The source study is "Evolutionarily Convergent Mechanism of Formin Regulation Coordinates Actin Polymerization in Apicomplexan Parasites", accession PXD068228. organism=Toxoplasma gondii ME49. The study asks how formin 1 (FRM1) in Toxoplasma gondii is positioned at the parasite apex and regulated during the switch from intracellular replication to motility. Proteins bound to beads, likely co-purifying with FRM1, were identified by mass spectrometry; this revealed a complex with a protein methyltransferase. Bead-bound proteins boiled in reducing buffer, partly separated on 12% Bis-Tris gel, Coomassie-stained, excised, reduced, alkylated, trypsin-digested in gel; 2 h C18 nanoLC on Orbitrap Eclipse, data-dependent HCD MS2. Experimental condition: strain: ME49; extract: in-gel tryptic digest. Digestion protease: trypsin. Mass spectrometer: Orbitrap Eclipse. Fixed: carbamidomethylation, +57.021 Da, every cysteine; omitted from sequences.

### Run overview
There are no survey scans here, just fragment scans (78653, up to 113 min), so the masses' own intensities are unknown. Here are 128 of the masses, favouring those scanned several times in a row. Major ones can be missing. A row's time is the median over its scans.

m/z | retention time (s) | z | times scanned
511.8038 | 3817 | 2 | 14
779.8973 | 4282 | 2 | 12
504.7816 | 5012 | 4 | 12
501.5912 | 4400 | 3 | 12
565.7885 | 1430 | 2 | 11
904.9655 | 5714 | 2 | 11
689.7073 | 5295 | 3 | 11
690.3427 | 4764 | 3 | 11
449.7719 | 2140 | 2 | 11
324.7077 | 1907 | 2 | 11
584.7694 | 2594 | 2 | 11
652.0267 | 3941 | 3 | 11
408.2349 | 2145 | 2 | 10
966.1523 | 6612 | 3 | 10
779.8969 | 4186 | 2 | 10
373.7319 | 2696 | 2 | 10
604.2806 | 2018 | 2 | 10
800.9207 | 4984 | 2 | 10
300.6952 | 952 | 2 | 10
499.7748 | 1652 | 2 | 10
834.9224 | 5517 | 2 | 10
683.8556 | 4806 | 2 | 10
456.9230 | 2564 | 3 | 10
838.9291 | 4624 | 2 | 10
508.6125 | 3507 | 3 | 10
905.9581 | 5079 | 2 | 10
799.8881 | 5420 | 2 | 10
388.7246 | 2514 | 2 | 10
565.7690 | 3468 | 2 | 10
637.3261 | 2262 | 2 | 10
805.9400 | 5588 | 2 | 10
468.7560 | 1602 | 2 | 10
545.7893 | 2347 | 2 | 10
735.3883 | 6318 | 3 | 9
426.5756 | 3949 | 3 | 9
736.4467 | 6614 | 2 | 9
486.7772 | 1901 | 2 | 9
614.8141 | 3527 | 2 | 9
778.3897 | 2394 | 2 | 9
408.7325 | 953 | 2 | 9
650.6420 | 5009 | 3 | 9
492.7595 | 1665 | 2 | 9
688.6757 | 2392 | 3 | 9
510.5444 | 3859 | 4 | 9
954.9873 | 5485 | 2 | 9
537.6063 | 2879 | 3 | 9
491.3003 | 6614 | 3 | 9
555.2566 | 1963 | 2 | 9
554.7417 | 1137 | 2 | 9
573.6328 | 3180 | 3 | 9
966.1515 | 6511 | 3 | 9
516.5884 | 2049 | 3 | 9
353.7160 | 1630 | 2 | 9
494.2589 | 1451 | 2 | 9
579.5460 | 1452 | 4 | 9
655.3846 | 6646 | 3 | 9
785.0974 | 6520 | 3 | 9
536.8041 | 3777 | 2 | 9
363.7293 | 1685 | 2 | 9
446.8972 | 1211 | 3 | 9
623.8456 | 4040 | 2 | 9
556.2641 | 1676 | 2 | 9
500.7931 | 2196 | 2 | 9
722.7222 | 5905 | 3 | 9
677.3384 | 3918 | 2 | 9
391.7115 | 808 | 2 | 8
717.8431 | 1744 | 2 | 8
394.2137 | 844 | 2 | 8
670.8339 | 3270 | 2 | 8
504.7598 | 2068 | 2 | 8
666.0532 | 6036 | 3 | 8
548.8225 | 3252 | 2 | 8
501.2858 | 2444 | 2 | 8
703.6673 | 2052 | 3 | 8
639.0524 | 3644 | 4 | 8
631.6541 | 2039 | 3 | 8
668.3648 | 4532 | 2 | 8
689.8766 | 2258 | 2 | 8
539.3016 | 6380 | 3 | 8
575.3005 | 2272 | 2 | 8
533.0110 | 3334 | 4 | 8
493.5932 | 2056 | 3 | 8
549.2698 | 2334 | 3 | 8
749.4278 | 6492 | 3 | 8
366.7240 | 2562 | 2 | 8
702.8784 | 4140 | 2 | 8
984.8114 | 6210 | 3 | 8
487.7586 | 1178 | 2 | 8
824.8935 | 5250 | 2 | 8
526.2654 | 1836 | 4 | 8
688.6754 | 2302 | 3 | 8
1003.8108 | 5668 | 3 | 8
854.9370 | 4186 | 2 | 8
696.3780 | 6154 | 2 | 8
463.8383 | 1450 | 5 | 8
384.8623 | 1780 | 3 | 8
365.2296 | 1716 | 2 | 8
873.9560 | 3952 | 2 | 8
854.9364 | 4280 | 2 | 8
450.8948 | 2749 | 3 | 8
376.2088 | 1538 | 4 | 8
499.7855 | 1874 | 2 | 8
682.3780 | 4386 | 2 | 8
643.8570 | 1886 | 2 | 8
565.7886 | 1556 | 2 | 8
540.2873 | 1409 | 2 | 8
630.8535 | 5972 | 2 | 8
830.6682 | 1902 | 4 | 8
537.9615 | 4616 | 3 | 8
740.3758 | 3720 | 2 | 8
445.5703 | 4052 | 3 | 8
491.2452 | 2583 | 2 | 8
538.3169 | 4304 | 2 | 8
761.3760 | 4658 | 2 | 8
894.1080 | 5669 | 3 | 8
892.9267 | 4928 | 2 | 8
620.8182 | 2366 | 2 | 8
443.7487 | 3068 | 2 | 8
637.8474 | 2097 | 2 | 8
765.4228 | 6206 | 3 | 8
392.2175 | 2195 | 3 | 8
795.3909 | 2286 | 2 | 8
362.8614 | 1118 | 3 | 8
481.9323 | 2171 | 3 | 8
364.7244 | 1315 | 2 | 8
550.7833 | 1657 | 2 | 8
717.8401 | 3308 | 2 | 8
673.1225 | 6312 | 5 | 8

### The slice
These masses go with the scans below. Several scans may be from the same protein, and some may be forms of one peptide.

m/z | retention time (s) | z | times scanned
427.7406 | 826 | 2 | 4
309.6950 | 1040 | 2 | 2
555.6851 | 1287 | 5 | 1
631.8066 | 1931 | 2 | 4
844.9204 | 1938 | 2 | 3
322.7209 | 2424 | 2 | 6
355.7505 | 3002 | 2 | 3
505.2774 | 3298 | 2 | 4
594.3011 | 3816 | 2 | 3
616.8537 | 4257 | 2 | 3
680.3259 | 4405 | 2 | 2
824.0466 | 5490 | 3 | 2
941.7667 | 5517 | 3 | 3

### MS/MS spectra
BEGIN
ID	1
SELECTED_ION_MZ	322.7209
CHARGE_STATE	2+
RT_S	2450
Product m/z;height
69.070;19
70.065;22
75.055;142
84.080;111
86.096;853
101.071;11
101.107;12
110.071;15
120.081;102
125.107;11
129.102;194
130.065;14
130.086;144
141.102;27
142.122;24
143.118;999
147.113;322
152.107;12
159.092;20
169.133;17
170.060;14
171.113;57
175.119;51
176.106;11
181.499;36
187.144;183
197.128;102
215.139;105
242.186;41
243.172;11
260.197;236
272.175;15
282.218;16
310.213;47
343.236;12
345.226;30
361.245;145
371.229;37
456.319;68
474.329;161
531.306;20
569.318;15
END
Assigned peaks: no assignments
Candidates: no peptide assigned

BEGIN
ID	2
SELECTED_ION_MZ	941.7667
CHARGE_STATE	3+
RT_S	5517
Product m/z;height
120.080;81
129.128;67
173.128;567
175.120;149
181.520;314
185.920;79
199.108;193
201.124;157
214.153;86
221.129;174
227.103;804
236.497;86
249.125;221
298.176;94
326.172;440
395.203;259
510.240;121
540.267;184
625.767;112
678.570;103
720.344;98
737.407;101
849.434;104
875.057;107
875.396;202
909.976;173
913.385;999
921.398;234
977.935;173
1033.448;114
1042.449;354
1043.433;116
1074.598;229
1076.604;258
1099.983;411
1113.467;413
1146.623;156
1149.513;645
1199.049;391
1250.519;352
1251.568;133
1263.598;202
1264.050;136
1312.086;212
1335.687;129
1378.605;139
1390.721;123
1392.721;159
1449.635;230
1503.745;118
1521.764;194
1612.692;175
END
Assigned peaks: 175.12 (y1); 913.39 (y8); 1113.47 (y10); 1250.52 (y11); 625.77 (y11++); 1378.61 (y12); 1449.64 (y13); 1612.69 (y14); 921.40 (y16++); 977.94 (y17++); 1042.45 (y18++); 1099.98 (y19++); 1149.51 (y20++); 1199.05 (y21++); 1312.09 (y23++); 201.12 (b2); 298.18 (b3); 1033.45 (y18-H2O++); 173.13 (a2); 199.11 (internal-PE-CO); 227.10 (internal-PE); 326.17 (internal-VPE); 540.27 (internal-PEVVD)
Candidates: {"TVPEVVDEITQYAQHAEPYCSGSSR": "99%"}
Source protein: PRP38 family protein (TGME49_285230, A0A125YPV9)

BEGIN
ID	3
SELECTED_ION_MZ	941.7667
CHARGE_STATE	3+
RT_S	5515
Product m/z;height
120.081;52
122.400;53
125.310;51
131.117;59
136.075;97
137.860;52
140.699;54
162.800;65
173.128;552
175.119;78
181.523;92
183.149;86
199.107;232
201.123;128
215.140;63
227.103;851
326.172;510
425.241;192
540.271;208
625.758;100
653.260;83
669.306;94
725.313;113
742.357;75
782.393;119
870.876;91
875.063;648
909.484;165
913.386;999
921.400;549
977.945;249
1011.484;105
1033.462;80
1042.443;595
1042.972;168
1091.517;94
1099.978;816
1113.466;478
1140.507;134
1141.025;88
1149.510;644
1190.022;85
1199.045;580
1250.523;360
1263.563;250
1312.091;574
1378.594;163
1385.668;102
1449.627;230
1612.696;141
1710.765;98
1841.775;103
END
Same precursor as scan 2 and at about the same time. Recurring here: that scan's y13, y14, y16++, y17++, y19++, y20++, y21++ and y23++.
Assigned peaks: 175.12 (y1); 653.26 (y6); 913.39 (y8); 1042.44 (y9); 1113.47 (y10); 1250.52 (y11); 625.76 (y11++); 1378.59 (y12); 1449.63 (y13); 725.31 (y13++); 1612.70 (y14); 870.88 (y15++); 1841.78 (y16); 921.40 (y16++); 977.95 (y17++); 1099.98 (y19++); 1149.51 (y20++); 1199.05 (y21++); 1263.56 (y22++); 1312.09 (y23++); 875.06 (y23+++); 201.12 (b2); 1033.46 (y18-H2O++); 1140.51 (y20-H2O++); 1190.02 (y21-H2O++); 173.13 (a2); 199.11 (internal-PE-CO); 215.14 (internal-IT); 227.10 (internal-PE); 326.17 (internal-VPE); 425.24 (internal-VPEV); 540.27 (internal-PEVVD); 669.31 (internal-PEVVDE); 136.08 (imm(Y))
Candidates: {"TVPEVVDEITQYAQHAEPYCSGSSR": "99%"}
Source protein: PRP38 family protein (TGME49_285230, A0A125YPV9)

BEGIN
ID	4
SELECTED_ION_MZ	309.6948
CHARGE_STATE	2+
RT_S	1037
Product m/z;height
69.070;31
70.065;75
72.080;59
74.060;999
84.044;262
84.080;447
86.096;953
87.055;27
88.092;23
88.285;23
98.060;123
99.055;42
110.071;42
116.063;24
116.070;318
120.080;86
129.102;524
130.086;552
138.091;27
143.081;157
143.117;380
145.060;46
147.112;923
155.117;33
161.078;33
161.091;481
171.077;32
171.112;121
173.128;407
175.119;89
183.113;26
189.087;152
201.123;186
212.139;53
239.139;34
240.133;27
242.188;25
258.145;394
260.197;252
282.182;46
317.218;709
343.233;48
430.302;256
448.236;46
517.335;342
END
Assigned peaks: no assignments
Candidates: unidentified

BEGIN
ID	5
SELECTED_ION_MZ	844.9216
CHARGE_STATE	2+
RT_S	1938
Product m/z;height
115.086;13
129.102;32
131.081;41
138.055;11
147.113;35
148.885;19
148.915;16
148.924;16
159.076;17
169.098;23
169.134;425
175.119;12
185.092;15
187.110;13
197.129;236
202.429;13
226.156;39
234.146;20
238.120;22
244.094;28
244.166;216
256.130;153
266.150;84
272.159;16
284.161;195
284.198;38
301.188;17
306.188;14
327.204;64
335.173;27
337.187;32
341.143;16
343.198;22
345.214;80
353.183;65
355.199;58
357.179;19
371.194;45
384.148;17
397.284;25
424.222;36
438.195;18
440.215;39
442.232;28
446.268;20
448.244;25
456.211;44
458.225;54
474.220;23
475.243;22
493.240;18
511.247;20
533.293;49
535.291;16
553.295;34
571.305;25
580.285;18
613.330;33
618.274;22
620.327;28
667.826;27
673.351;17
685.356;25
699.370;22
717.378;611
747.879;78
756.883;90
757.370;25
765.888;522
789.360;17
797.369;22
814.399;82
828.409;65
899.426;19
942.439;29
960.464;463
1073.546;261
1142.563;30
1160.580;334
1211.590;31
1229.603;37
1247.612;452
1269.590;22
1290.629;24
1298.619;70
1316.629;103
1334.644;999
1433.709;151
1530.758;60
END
Assigned peaks: 147.11 (y1); 244.17 (y2); 345.21 (y3); 533.29 (y5); 620.33 (y6); 717.38 (y7); 960.46 (y9); 1073.55 (y10); 1160.58 (y11); 1247.61 (y12); 1334.64 (y13); 667.83 (y13++); 1433.71 (y14); 1530.76 (y15); 765.89 (y15++); 159.08 (b2); 256.13 (b3); 355.20 (b4); 442.23 (b5); 129.10 (y1-H2O); 226.16 (y2-H2O); 327.20 (y3-H2O); 699.37 (y7-H2O); 828.41 (y8-H2O); 1142.56 (y11-H2O); 1229.60 (y12-H2O); 1316.63 (y13-H2O); 756.88 (y15-H2O++); 757.37 (y15-NH3++); 238.12 (b3-H2O); 337.19 (b4-H2O); 424.22 (b5-H2O); 511.25 (b6-H2O); 131.08 (a2); 169.10 (internal-AP); 169.13 (internal-PV-CO); 185.09 (internal-PS); 187.11 (internal-VS); 197.13 (internal-PV); 244.09 (internal-NE); 266.15 (internal-PVS-H2O); 284.16 (internal-PVS); 357.18 (internal-LNE); 371.19 (internal-PVSS); 458.23 (internal-PVSSS); 474.22 (internal-PSSTT); 571.31 (internal-PVSSSL)
Candidates: {"SAPVSSSLNEPSSTTPK": "99%"}
Source protein: PRP38 family protein (TGME49_285230, A0A125YPV9)

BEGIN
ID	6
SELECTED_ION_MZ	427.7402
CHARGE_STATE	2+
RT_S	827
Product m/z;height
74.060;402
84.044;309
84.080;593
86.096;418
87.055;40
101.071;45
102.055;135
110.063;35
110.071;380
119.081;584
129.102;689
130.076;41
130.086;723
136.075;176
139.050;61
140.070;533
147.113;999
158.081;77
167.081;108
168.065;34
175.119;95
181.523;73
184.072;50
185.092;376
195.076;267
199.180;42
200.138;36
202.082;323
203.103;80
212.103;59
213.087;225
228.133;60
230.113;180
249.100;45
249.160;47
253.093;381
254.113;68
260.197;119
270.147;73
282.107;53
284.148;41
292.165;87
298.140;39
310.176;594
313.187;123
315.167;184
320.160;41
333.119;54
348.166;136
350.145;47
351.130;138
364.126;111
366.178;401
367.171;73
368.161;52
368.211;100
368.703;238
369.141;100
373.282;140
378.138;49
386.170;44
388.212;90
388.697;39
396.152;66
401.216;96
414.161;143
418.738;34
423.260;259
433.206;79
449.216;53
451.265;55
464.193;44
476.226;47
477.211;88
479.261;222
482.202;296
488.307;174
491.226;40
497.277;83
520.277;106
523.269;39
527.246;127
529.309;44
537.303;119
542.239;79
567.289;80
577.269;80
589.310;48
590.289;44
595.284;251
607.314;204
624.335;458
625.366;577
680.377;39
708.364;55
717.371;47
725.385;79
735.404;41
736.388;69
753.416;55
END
Assigned peaks: 147.11 (y1); 260.20 (y2); 373.28 (y3); 488.31 (y4); 625.37 (y5); 313.19 (y5++); 753.42 (y6); 230.11 (b2); 367.17 (b3); 482.20 (b4); 595.28 (b5); 708.36 (b6); 129.10 (y1-H2O); 130.09 (y1-NH3); 735.40 (y6-H2O); 736.39 (y6-NH3); 368.21 (y6-H2O++); 368.70 (y6-NH3++); 212.10 (b2-H2O); 213.09 (b2-NH3); 350.15 (b3-NH3); 464.19 (b4-H2O); 577.27 (b5-H2O); 74.06 (a1); 567.29 (a5); 680.38 (a6); 418.74 (prec-H2O++); 366.18 (internal-HDL); 479.26 (internal-HDLL); 84.04 (imm(Q-NH3)); 84.08 (imm(K-NH3)); 86.10 (imm(L/I)); 101.07 (imm(Q)); 110.07 (imm(H))
Candidates: {"TQHDLLK": "99%"}
Source protein: PRP38 family protein (TGME49_285230, A0A125YPV9)

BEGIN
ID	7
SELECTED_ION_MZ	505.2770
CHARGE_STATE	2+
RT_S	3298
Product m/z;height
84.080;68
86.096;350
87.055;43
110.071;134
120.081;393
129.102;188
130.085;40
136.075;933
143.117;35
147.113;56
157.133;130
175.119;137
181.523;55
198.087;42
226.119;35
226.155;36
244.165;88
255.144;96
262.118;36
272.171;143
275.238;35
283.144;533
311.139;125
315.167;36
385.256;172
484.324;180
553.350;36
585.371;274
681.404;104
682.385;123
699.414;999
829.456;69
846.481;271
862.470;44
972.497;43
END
Assigned peaks: 175.12 (y1); 272.17 (y2); 385.26 (y3); 484.32 (y4); 585.37 (y5); 699.41 (y6); 846.48 (y7); 311.14 (b2); 255.14 (y2-NH3); 681.40 (y6-H2O); 682.39 (y6-NH3); 829.46 (y7-NH3); 283.14 (a2); 262.12 (internal-FN); 315.17 (internal-NTV); 86.10 (imm(L/I)); 87.06 (imm(N)); 120.08 (imm(F)); 136.08 (imm(Y))
Candidates: {"YFNTVLPR": "99%"}
Source protein: PRP38 family protein (TGME49_285230, A0A125YPV9)

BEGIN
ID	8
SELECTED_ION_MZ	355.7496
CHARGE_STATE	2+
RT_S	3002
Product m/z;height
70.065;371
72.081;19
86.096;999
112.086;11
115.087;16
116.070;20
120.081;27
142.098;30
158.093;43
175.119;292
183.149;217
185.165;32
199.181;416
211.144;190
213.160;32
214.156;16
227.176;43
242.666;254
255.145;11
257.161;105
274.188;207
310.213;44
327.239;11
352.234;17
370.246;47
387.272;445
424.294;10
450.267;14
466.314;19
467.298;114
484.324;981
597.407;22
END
Assigned peaks: no assignments
Candidates: no reliable match

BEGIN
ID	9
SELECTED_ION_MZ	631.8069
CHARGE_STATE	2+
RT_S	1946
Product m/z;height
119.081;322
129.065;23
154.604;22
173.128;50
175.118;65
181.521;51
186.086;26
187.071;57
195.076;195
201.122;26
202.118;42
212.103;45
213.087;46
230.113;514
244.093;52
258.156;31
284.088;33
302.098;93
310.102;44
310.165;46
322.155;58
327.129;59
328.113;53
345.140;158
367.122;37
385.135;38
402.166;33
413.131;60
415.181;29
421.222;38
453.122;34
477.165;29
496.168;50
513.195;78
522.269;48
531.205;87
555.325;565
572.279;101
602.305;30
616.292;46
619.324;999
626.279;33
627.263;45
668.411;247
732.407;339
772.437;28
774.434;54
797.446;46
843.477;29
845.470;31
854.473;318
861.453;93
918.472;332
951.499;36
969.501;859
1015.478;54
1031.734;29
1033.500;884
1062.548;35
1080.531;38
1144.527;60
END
Assigned peaks: 175.12 (y1); 322.16 (y2); 421.22 (y3); 522.27 (y4); 619.32 (y5); 310.17 (y5++); 732.41 (y6); 861.45 (y7); 918.47 (y8); 1033.50 (y9); 230.11 (b2); 345.14 (b3); 402.17 (b4); 531.21 (b5); 258.16 (y2-CH4SO); 555.33 (y5-CH4SO); 668.41 (y6-CH4SO); 797.45 (y7-CH4SO); 854.47 (y8-CH4SO); 969.50 (y9-CH4SO); 1015.48 (y9-H2O); 1144.53 (y10-NH3); 572.28 (y10-H2O++); 212.10 (b2-H2O); 213.09 (b2-NH3); 327.13 (b3-H2O); 328.11 (b3-NH3); 385.14 (b4-NH3); 513.20 (b5-H2O); 626.28 (b6-H2O); 627.26 (b6-NH3); 202.12 (a2); 173.13 (internal-TV-CO); 187.07 (internal-GE); 201.12 (internal-TV); 244.09 (internal-QD); 284.09 (internal-DGE-H2O); 302.10 (internal-DGE); 415.18 (internal-DGEL)
Candidates: {"TQDGELPTVM(+15.99)R": "99%"}
Source protein: PRP38 family protein (TGME49_285230, A0A125YPV9)

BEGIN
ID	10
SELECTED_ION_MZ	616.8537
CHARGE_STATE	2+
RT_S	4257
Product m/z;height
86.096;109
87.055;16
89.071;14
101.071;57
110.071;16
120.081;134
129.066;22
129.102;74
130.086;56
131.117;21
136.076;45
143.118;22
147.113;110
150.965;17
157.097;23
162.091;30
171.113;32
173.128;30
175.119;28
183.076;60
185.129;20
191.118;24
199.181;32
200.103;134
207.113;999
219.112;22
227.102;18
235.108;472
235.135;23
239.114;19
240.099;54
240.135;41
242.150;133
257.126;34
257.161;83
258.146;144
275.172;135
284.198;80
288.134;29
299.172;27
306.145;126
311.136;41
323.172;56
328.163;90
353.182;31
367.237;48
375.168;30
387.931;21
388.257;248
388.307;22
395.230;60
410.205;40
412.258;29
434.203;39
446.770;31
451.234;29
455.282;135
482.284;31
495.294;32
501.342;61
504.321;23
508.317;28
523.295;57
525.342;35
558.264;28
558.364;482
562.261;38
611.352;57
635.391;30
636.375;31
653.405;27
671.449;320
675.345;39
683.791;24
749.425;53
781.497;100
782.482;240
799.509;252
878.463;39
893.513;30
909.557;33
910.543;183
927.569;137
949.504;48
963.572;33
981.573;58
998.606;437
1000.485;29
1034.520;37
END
Assigned peaks: 147.11 (y1); 275.17 (y2); 388.26 (y3); 501.34 (y4); 558.36 (y5); 671.45 (y6); 799.51 (y7); 927.57 (y8); 998.61 (y9); 235.11 (b2); 306.15 (b3); 434.20 (b4); 562.26 (b5); 675.35 (b6); 129.10 (y1-H2O); 130.09 (y1-NH3); 257.16 (y2-H2O); 258.15 (y2-NH3); 782.48 (y7-NH3); 910.54 (y8-NH3); 981.57 (y9-NH3); 288.13 (b3-H2O); 207.11 (a2); 143.12 (internal-LG-CO); 171.11 (internal-LG); 191.12 (internal-FA-CO); 200.10 (internal-AQ); 219.11 (internal-FA); 242.15 (internal-QL); 257.13 (internal-QQ); 284.20 (internal-LGI); 299.17 (internal-QLG); 328.16 (internal-AQQ); 412.26 (internal-QLGI); 86.10 (imm(L/I)); 101.07 (imm(Q)); 120.08 (imm(F))
Candidates: {"SFAQQLGILQK": "99%"}
Source protein: PRP38 family protein (TGME49_285230, A0A125YPV9)

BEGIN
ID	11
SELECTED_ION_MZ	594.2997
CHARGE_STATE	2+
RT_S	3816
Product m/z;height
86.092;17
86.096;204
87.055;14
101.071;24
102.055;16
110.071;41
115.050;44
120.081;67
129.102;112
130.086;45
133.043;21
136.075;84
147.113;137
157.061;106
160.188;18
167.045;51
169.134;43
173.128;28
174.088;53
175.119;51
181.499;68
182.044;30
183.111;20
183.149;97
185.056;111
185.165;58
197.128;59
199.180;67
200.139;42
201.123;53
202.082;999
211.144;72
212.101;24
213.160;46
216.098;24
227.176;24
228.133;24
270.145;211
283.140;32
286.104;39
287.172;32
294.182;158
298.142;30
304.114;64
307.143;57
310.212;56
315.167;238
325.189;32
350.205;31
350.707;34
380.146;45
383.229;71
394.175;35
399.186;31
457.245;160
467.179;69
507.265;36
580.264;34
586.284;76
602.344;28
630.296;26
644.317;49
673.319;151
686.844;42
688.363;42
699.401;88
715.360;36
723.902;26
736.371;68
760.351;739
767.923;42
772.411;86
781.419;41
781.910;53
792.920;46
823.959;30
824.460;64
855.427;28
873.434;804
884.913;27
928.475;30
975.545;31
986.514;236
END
Assigned peaks: 147.11 (y1); 294.18 (y2); 457.25 (y3); 586.28 (y4); 673.32 (y5); 760.35 (y6); 873.43 (y7); 986.51 (y8); 202.08 (b2); 315.17 (b3); 129.10 (y1-H2O); 130.09 (y1-NH3); 855.43 (y7-H2O); 185.06 (b2-NH3); 298.14 (b3-NH3); 174.09 (a2); 287.17 (a3); 173.13 (internal-LS-CO); 183.11 (internal-LS-H2O); 199.18 (internal-IL-CO); 200.14 (internal-NI-CO); 201.12 (internal-LS); 227.18 (internal-IL); 228.13 (internal-NI); 286.10 (internal-SSE-H2O); 304.11 (internal-SSE); 380.15 (internal-SEY); 467.18 (internal-SSEY); 86.10 (imm(L/I)); 87.06 (imm(N)); 102.06 (imm(E)); 120.08 (imm(F)); 136.08 (imm(Y))
Candidates: {"SNILSSEYFK": "99%"}
Source protein: PRP38 family protein (TGME49_285230, A0A125YPV9)

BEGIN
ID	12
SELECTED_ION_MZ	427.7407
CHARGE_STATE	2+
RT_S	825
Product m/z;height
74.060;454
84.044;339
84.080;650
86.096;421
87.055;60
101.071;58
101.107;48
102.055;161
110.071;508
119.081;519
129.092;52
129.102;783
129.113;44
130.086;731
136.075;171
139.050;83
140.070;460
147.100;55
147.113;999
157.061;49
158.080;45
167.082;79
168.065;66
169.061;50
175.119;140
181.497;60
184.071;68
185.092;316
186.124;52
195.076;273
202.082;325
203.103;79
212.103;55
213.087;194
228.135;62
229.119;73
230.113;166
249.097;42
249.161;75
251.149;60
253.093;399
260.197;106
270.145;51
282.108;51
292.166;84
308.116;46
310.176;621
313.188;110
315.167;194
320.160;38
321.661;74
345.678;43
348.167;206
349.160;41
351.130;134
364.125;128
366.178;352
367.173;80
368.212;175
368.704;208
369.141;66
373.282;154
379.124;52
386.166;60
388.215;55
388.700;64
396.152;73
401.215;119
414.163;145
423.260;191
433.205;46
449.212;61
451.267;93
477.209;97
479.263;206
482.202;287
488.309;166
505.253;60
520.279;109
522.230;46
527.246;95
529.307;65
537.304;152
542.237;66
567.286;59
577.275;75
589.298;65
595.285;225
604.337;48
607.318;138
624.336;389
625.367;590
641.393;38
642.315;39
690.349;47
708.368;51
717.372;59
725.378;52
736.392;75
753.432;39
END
Same precursor as scan 6 and at about the same time. The peaks in common include that scan's b6, y1, y2, y3, y4, y5, y5++ and y6.
Assigned peaks: 147.11 (y1); 260.20 (y2); 373.28 (y3); 488.31 (y4); 625.37 (y5); 313.19 (y5++); 753.43 (y6); 230.11 (b2); 367.17 (b3); 482.20 (b4); 595.29 (b5); 708.37 (b6); 129.10 (y1-H2O); 130.09 (y1-NH3); 368.21 (y6-H2O++); 368.70 (y6-NH3++); 212.10 (b2-H2O); 213.09 (b2-NH3); 349.16 (b3-H2O); 577.28 (b5-H2O); 74.06 (a1); 567.29 (a5); 366.18 (internal-HDL); 479.26 (internal-HDLL); 84.04 (imm(Q-NH3)); 84.08 (imm(K-NH3)); 86.10 (imm(L/I)); 101.07 (imm(Q)); 101.11 (imm(K)); 110.07 (imm(H))
Candidates: {"TQHDLLK": "99%"}
Source protein: PRP38 family protein (TGME49_285230, A0A125YPV9)

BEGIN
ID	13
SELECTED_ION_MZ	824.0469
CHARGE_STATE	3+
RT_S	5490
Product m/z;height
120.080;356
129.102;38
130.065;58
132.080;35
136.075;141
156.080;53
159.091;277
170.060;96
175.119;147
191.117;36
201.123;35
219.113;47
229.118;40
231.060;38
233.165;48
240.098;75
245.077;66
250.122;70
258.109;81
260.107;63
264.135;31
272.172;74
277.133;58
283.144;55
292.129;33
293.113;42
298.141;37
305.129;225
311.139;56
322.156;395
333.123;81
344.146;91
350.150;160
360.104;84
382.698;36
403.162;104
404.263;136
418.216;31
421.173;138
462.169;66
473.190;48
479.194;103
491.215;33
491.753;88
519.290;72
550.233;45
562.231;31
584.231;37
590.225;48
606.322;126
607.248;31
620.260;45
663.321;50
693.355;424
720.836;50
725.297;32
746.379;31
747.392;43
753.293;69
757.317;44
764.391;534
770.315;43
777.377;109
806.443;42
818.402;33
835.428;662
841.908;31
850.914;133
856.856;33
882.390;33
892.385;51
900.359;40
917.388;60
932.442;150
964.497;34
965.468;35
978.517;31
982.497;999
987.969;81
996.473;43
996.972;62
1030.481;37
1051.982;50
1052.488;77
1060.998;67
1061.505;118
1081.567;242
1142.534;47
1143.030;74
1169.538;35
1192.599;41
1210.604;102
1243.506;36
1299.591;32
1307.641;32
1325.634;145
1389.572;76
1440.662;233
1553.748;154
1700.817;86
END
Assigned peaks: 175.12 (y1); 404.26 (y3); 519.29 (y4); 606.32 (y5); 693.36 (y6); 764.39 (y7); 382.70 (y7++); 835.43 (y8); 418.22 (y8++); 982.50 (y9); 491.75 (y9++); 1081.57 (y10); 1210.60 (y11); 1325.63 (y12); 663.32 (y12++); 1440.66 (y13); 720.84 (y13++); 1553.75 (y14); 777.38 (y14++); 1700.82 (y15); 850.91 (y15++); 932.44 (y16++); 996.47 (y17++); 1061.00 (y18++); 1142.53 (y19++); 350.15 (b2); 479.19 (b3); 607.25 (b4); 770.32 (b5); 917.39 (b6); 1389.57 (b10); 746.38 (y7-H2O); 818.40 (y8-NH3); 965.47 (y9-NH3); 1192.60 (y11-H2O); 841.91 (y15-H2O++); 987.97 (y17-NH3++); 1051.98 (y18-H2O++); 1052.49 (y18-NH3++); 590.23 (b4-NH3); 753.29 (b5-NH3); 900.36 (b6-NH3); 1243.51 (b9-NH3); 322.16 (a2); 191.12 (internal-FA-CO); 201.12 (internal-LD-CO); 219.11 (internal-FA); 229.12 (internal-LD); 231.06 (internal-DD); 240.10 (internal-EQ-H2O); 245.08 (internal-DE); 258.11 (internal-EQ); 264.14 (internal-QY-CO); 283.14 (internal-YF-CO); 292.13 (internal-QY); 293.11 (internal-YE); 311.14 (internal-YF); 344.15 (internal-LDD); 360.10 (internal-DDE); 403.16 (internal-YEQ-H2O); 421.17 (internal-YEQ); 473.19 (internal-LDDE); 491.22 (internal-FLDD); 120.08 (imm(F)); 136.08 (imm(Y)); 159.09 (imm(W)); 996.97 (y17++ 13C); 1061.51 (y18++ 13C); 1143.03 (y19++ 13C)
Candidates: {"WYEQYFLDDEVFAASSDTKR": "99%"}
Source protein: PRP38 family protein (TGME49_285230, A0A125YPV9)

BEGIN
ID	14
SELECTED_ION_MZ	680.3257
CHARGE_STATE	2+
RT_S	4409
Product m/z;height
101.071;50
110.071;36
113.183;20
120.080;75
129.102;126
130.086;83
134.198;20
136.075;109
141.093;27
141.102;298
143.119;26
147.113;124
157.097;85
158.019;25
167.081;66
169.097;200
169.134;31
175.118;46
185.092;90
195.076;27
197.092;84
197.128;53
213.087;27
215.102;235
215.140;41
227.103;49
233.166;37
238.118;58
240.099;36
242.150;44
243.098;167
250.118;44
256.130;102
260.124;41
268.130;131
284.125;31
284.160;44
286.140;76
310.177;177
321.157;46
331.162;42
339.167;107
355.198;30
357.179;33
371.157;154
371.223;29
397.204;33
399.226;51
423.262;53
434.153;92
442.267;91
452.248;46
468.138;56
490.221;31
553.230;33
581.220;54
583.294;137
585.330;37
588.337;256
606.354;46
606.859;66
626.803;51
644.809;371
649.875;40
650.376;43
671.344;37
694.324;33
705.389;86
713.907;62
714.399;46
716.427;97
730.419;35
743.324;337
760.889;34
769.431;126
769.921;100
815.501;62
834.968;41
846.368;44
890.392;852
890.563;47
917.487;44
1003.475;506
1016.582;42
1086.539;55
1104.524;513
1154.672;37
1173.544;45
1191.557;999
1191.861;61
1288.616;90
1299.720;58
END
Assigned peaks: 147.11 (y1); 310.18 (y2); 423.26 (y3); 583.29 (y4); 743.32 (y5); 890.39 (y6); 1003.48 (y7); 1104.52 (y8); 1191.56 (y9); 1288.62 (y10); 644.81 (y10++); 169.10 (b2); 256.13 (b3); 357.18 (b4); 129.10 (y1-H2O); 130.09 (y1-NH3); 1173.54 (y9-H2O); 238.12 (b3-H2O); 339.17 (b4-H2O); 452.25 (b5-H2O); 141.10 (a2); 157.10 (internal-PS-CO); 167.08 (internal-PS-H2O); 185.09 (internal-PS); 197.13 (internal-TL-H2O); 215.14 (internal-TL); 268.13 (internal-PST-H2O); 286.14 (internal-PST); 399.23 (internal-PSTL); 434.15 (internal-CCL); 468.14 (internal-FCC); 581.22 (internal-LFCC); 120.08 (imm(F)); 136.08 (imm(Y))
Candidates: {"APSTLFCCLYK": "99%"}
Source protein: PRP38 family protein (TGME49_285230, A0A125YPV9)

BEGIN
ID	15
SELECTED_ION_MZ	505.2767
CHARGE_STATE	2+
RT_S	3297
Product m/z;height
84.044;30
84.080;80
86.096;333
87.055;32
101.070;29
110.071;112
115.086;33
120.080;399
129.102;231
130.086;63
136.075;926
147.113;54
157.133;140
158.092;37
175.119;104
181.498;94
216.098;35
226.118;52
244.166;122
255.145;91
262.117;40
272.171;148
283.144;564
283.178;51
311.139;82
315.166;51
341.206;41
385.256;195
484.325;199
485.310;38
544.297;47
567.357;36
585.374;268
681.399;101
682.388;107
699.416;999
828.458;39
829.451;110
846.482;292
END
The same precursor as scan 7 and at about the same time. The peaks in common include scan 7's b2, y1, y2, y3, y4, y5, y6 and y7.
Assigned peaks: 175.12 (y1); 272.17 (y2); 385.26 (y3); 484.33 (y4); 585.37 (y5); 699.42 (y6); 846.48 (y7); 311.14 (b2); 158.09 (y1-NH3); 255.15 (y2-NH3); 567.36 (y5-H2O); 681.40 (y6-H2O); 682.39 (y6-NH3); 341.21 (y6-H2O++); 829.45 (y7-NH3); 283.14 (a2); 216.10 (internal-NT); 262.12 (internal-FN); 315.17 (internal-NTV); 86.10 (imm(L/I)); 87.06 (imm(N)); 120.08 (imm(F)); 136.08 (imm(Y))
Candidates: {"YFNTVLPR": "99%"}
Source protein: PRP38 family protein (TGME49_285230, A0A125YPV9)

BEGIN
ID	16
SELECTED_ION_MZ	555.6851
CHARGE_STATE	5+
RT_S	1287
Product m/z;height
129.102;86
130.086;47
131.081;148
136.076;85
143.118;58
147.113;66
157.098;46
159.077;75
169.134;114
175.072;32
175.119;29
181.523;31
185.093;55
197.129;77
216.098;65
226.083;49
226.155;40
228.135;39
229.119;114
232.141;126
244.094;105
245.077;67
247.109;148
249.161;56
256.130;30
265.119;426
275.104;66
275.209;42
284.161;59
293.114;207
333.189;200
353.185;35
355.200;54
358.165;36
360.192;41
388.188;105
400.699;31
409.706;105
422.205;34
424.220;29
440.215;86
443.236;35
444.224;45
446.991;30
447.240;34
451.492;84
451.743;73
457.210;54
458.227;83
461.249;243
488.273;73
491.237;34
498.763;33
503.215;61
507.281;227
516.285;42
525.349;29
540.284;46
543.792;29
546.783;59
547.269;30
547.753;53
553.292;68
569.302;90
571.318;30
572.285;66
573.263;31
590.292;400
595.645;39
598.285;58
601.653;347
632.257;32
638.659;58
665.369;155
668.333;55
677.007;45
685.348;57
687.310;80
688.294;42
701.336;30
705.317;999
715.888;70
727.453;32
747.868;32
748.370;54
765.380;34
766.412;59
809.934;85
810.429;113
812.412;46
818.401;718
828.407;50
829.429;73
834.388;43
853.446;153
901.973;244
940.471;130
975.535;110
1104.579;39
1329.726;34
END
Compared with scan 5, this peptide measures about 1085.56 Da heavier. The peaks in common include scan 5's b2, b3, b4 and y1. Shifted by that mass: scan 5's y2 to 1329.73 (y11 here).
Assigned peaks: 147.11 (y1); 275.21 (y2); 525.35 (y4); 975.54 (y8); 488.27 (y8++); 1104.58 (y9); 1329.73 (y11); 665.37 (y11++); 715.89 (y12++); 766.41 (y13++); 809.93 (y14++); 540.28 (y14+++); 853.45 (y15++); 569.30 (y15+++); 901.97 (y16++); 601.65 (y16+++); 159.08 (b2); 256.13 (b3); 355.20 (b4); 129.10 (y1-H2O); 130.09 (y1-NH3); 543.79 (y9-H2O++); 424.22 (b5-H2O); 598.29 (b7-H2O); 131.08 (a2); 228.14 (a3); 284.16 (internal-PVS); 458.23 (internal-PVSSS); 701.34 (internal-PSHEHL); 810.43 (y14++ 13C)
Candidates: {"SAPVSSSLNEPSSTTPKEPSHEHLKK": "99%"}
Source protein: PRP38 family protein (TGME49_285230, A0A125YPV9)
Probably mixed in: EYLDEQTGR, charge 2, m/z 555.76; its peaks: 175.12 (y1); 232.14 (y2); 293.11 (b2); 333.19 (y3); 461.25 (y4); 590.29 (y5); 705.32 (y6); 818.40 (y7)

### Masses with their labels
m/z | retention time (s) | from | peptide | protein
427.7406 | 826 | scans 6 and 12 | TQHDLLK | PRP38 family protein (A0A125YPV9)
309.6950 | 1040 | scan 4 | unlabelled | -
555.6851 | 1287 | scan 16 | SAPVSSSLNEPSSTTPKEPSHEHLKK | PRP38 family protein (A0A125YPV9)
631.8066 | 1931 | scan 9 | TQDGELPTVM(+15.99)R | PRP38 family protein (A0A125YPV9)
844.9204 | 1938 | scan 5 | SAPVSSSLNEPSSTTPK | PRP38 family protein (A0A125YPV9)
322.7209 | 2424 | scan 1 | unlabelled | -
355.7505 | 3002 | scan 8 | unlabelled | -
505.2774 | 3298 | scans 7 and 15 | YFNTVLPR | PRP38 family protein (A0A125YPV9)
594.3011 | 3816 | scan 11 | SNILSSEYFK | PRP38 family protein (A0A125YPV9)
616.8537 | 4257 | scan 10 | SFAQQLGILQK | PRP38 family protein (A0A125YPV9)
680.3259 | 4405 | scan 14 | APSTLFCCLYK | PRP38 family protein (A0A125YPV9)
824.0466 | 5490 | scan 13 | WYEQYFLDDEVFAASSDTKR | PRP38 family protein (A0A125YPV9)
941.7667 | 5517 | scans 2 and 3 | TVPEVVDEITQYAQHAEPYCSGSSR | PRP38 family protein (A0A125YPV9)

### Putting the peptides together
- Scans 2, 3, 5, 6, 7, 9, 10, 11, 12, 13, 14, 15 and 16: 10 peptides of PRP38 family protein (TGME49_285230, A0A125YPV9). These scans cover residues 114-124, 157-166, 173-208, 251-270, 287-294, 472-478, 551-576 and 598-608 of its 614 residues.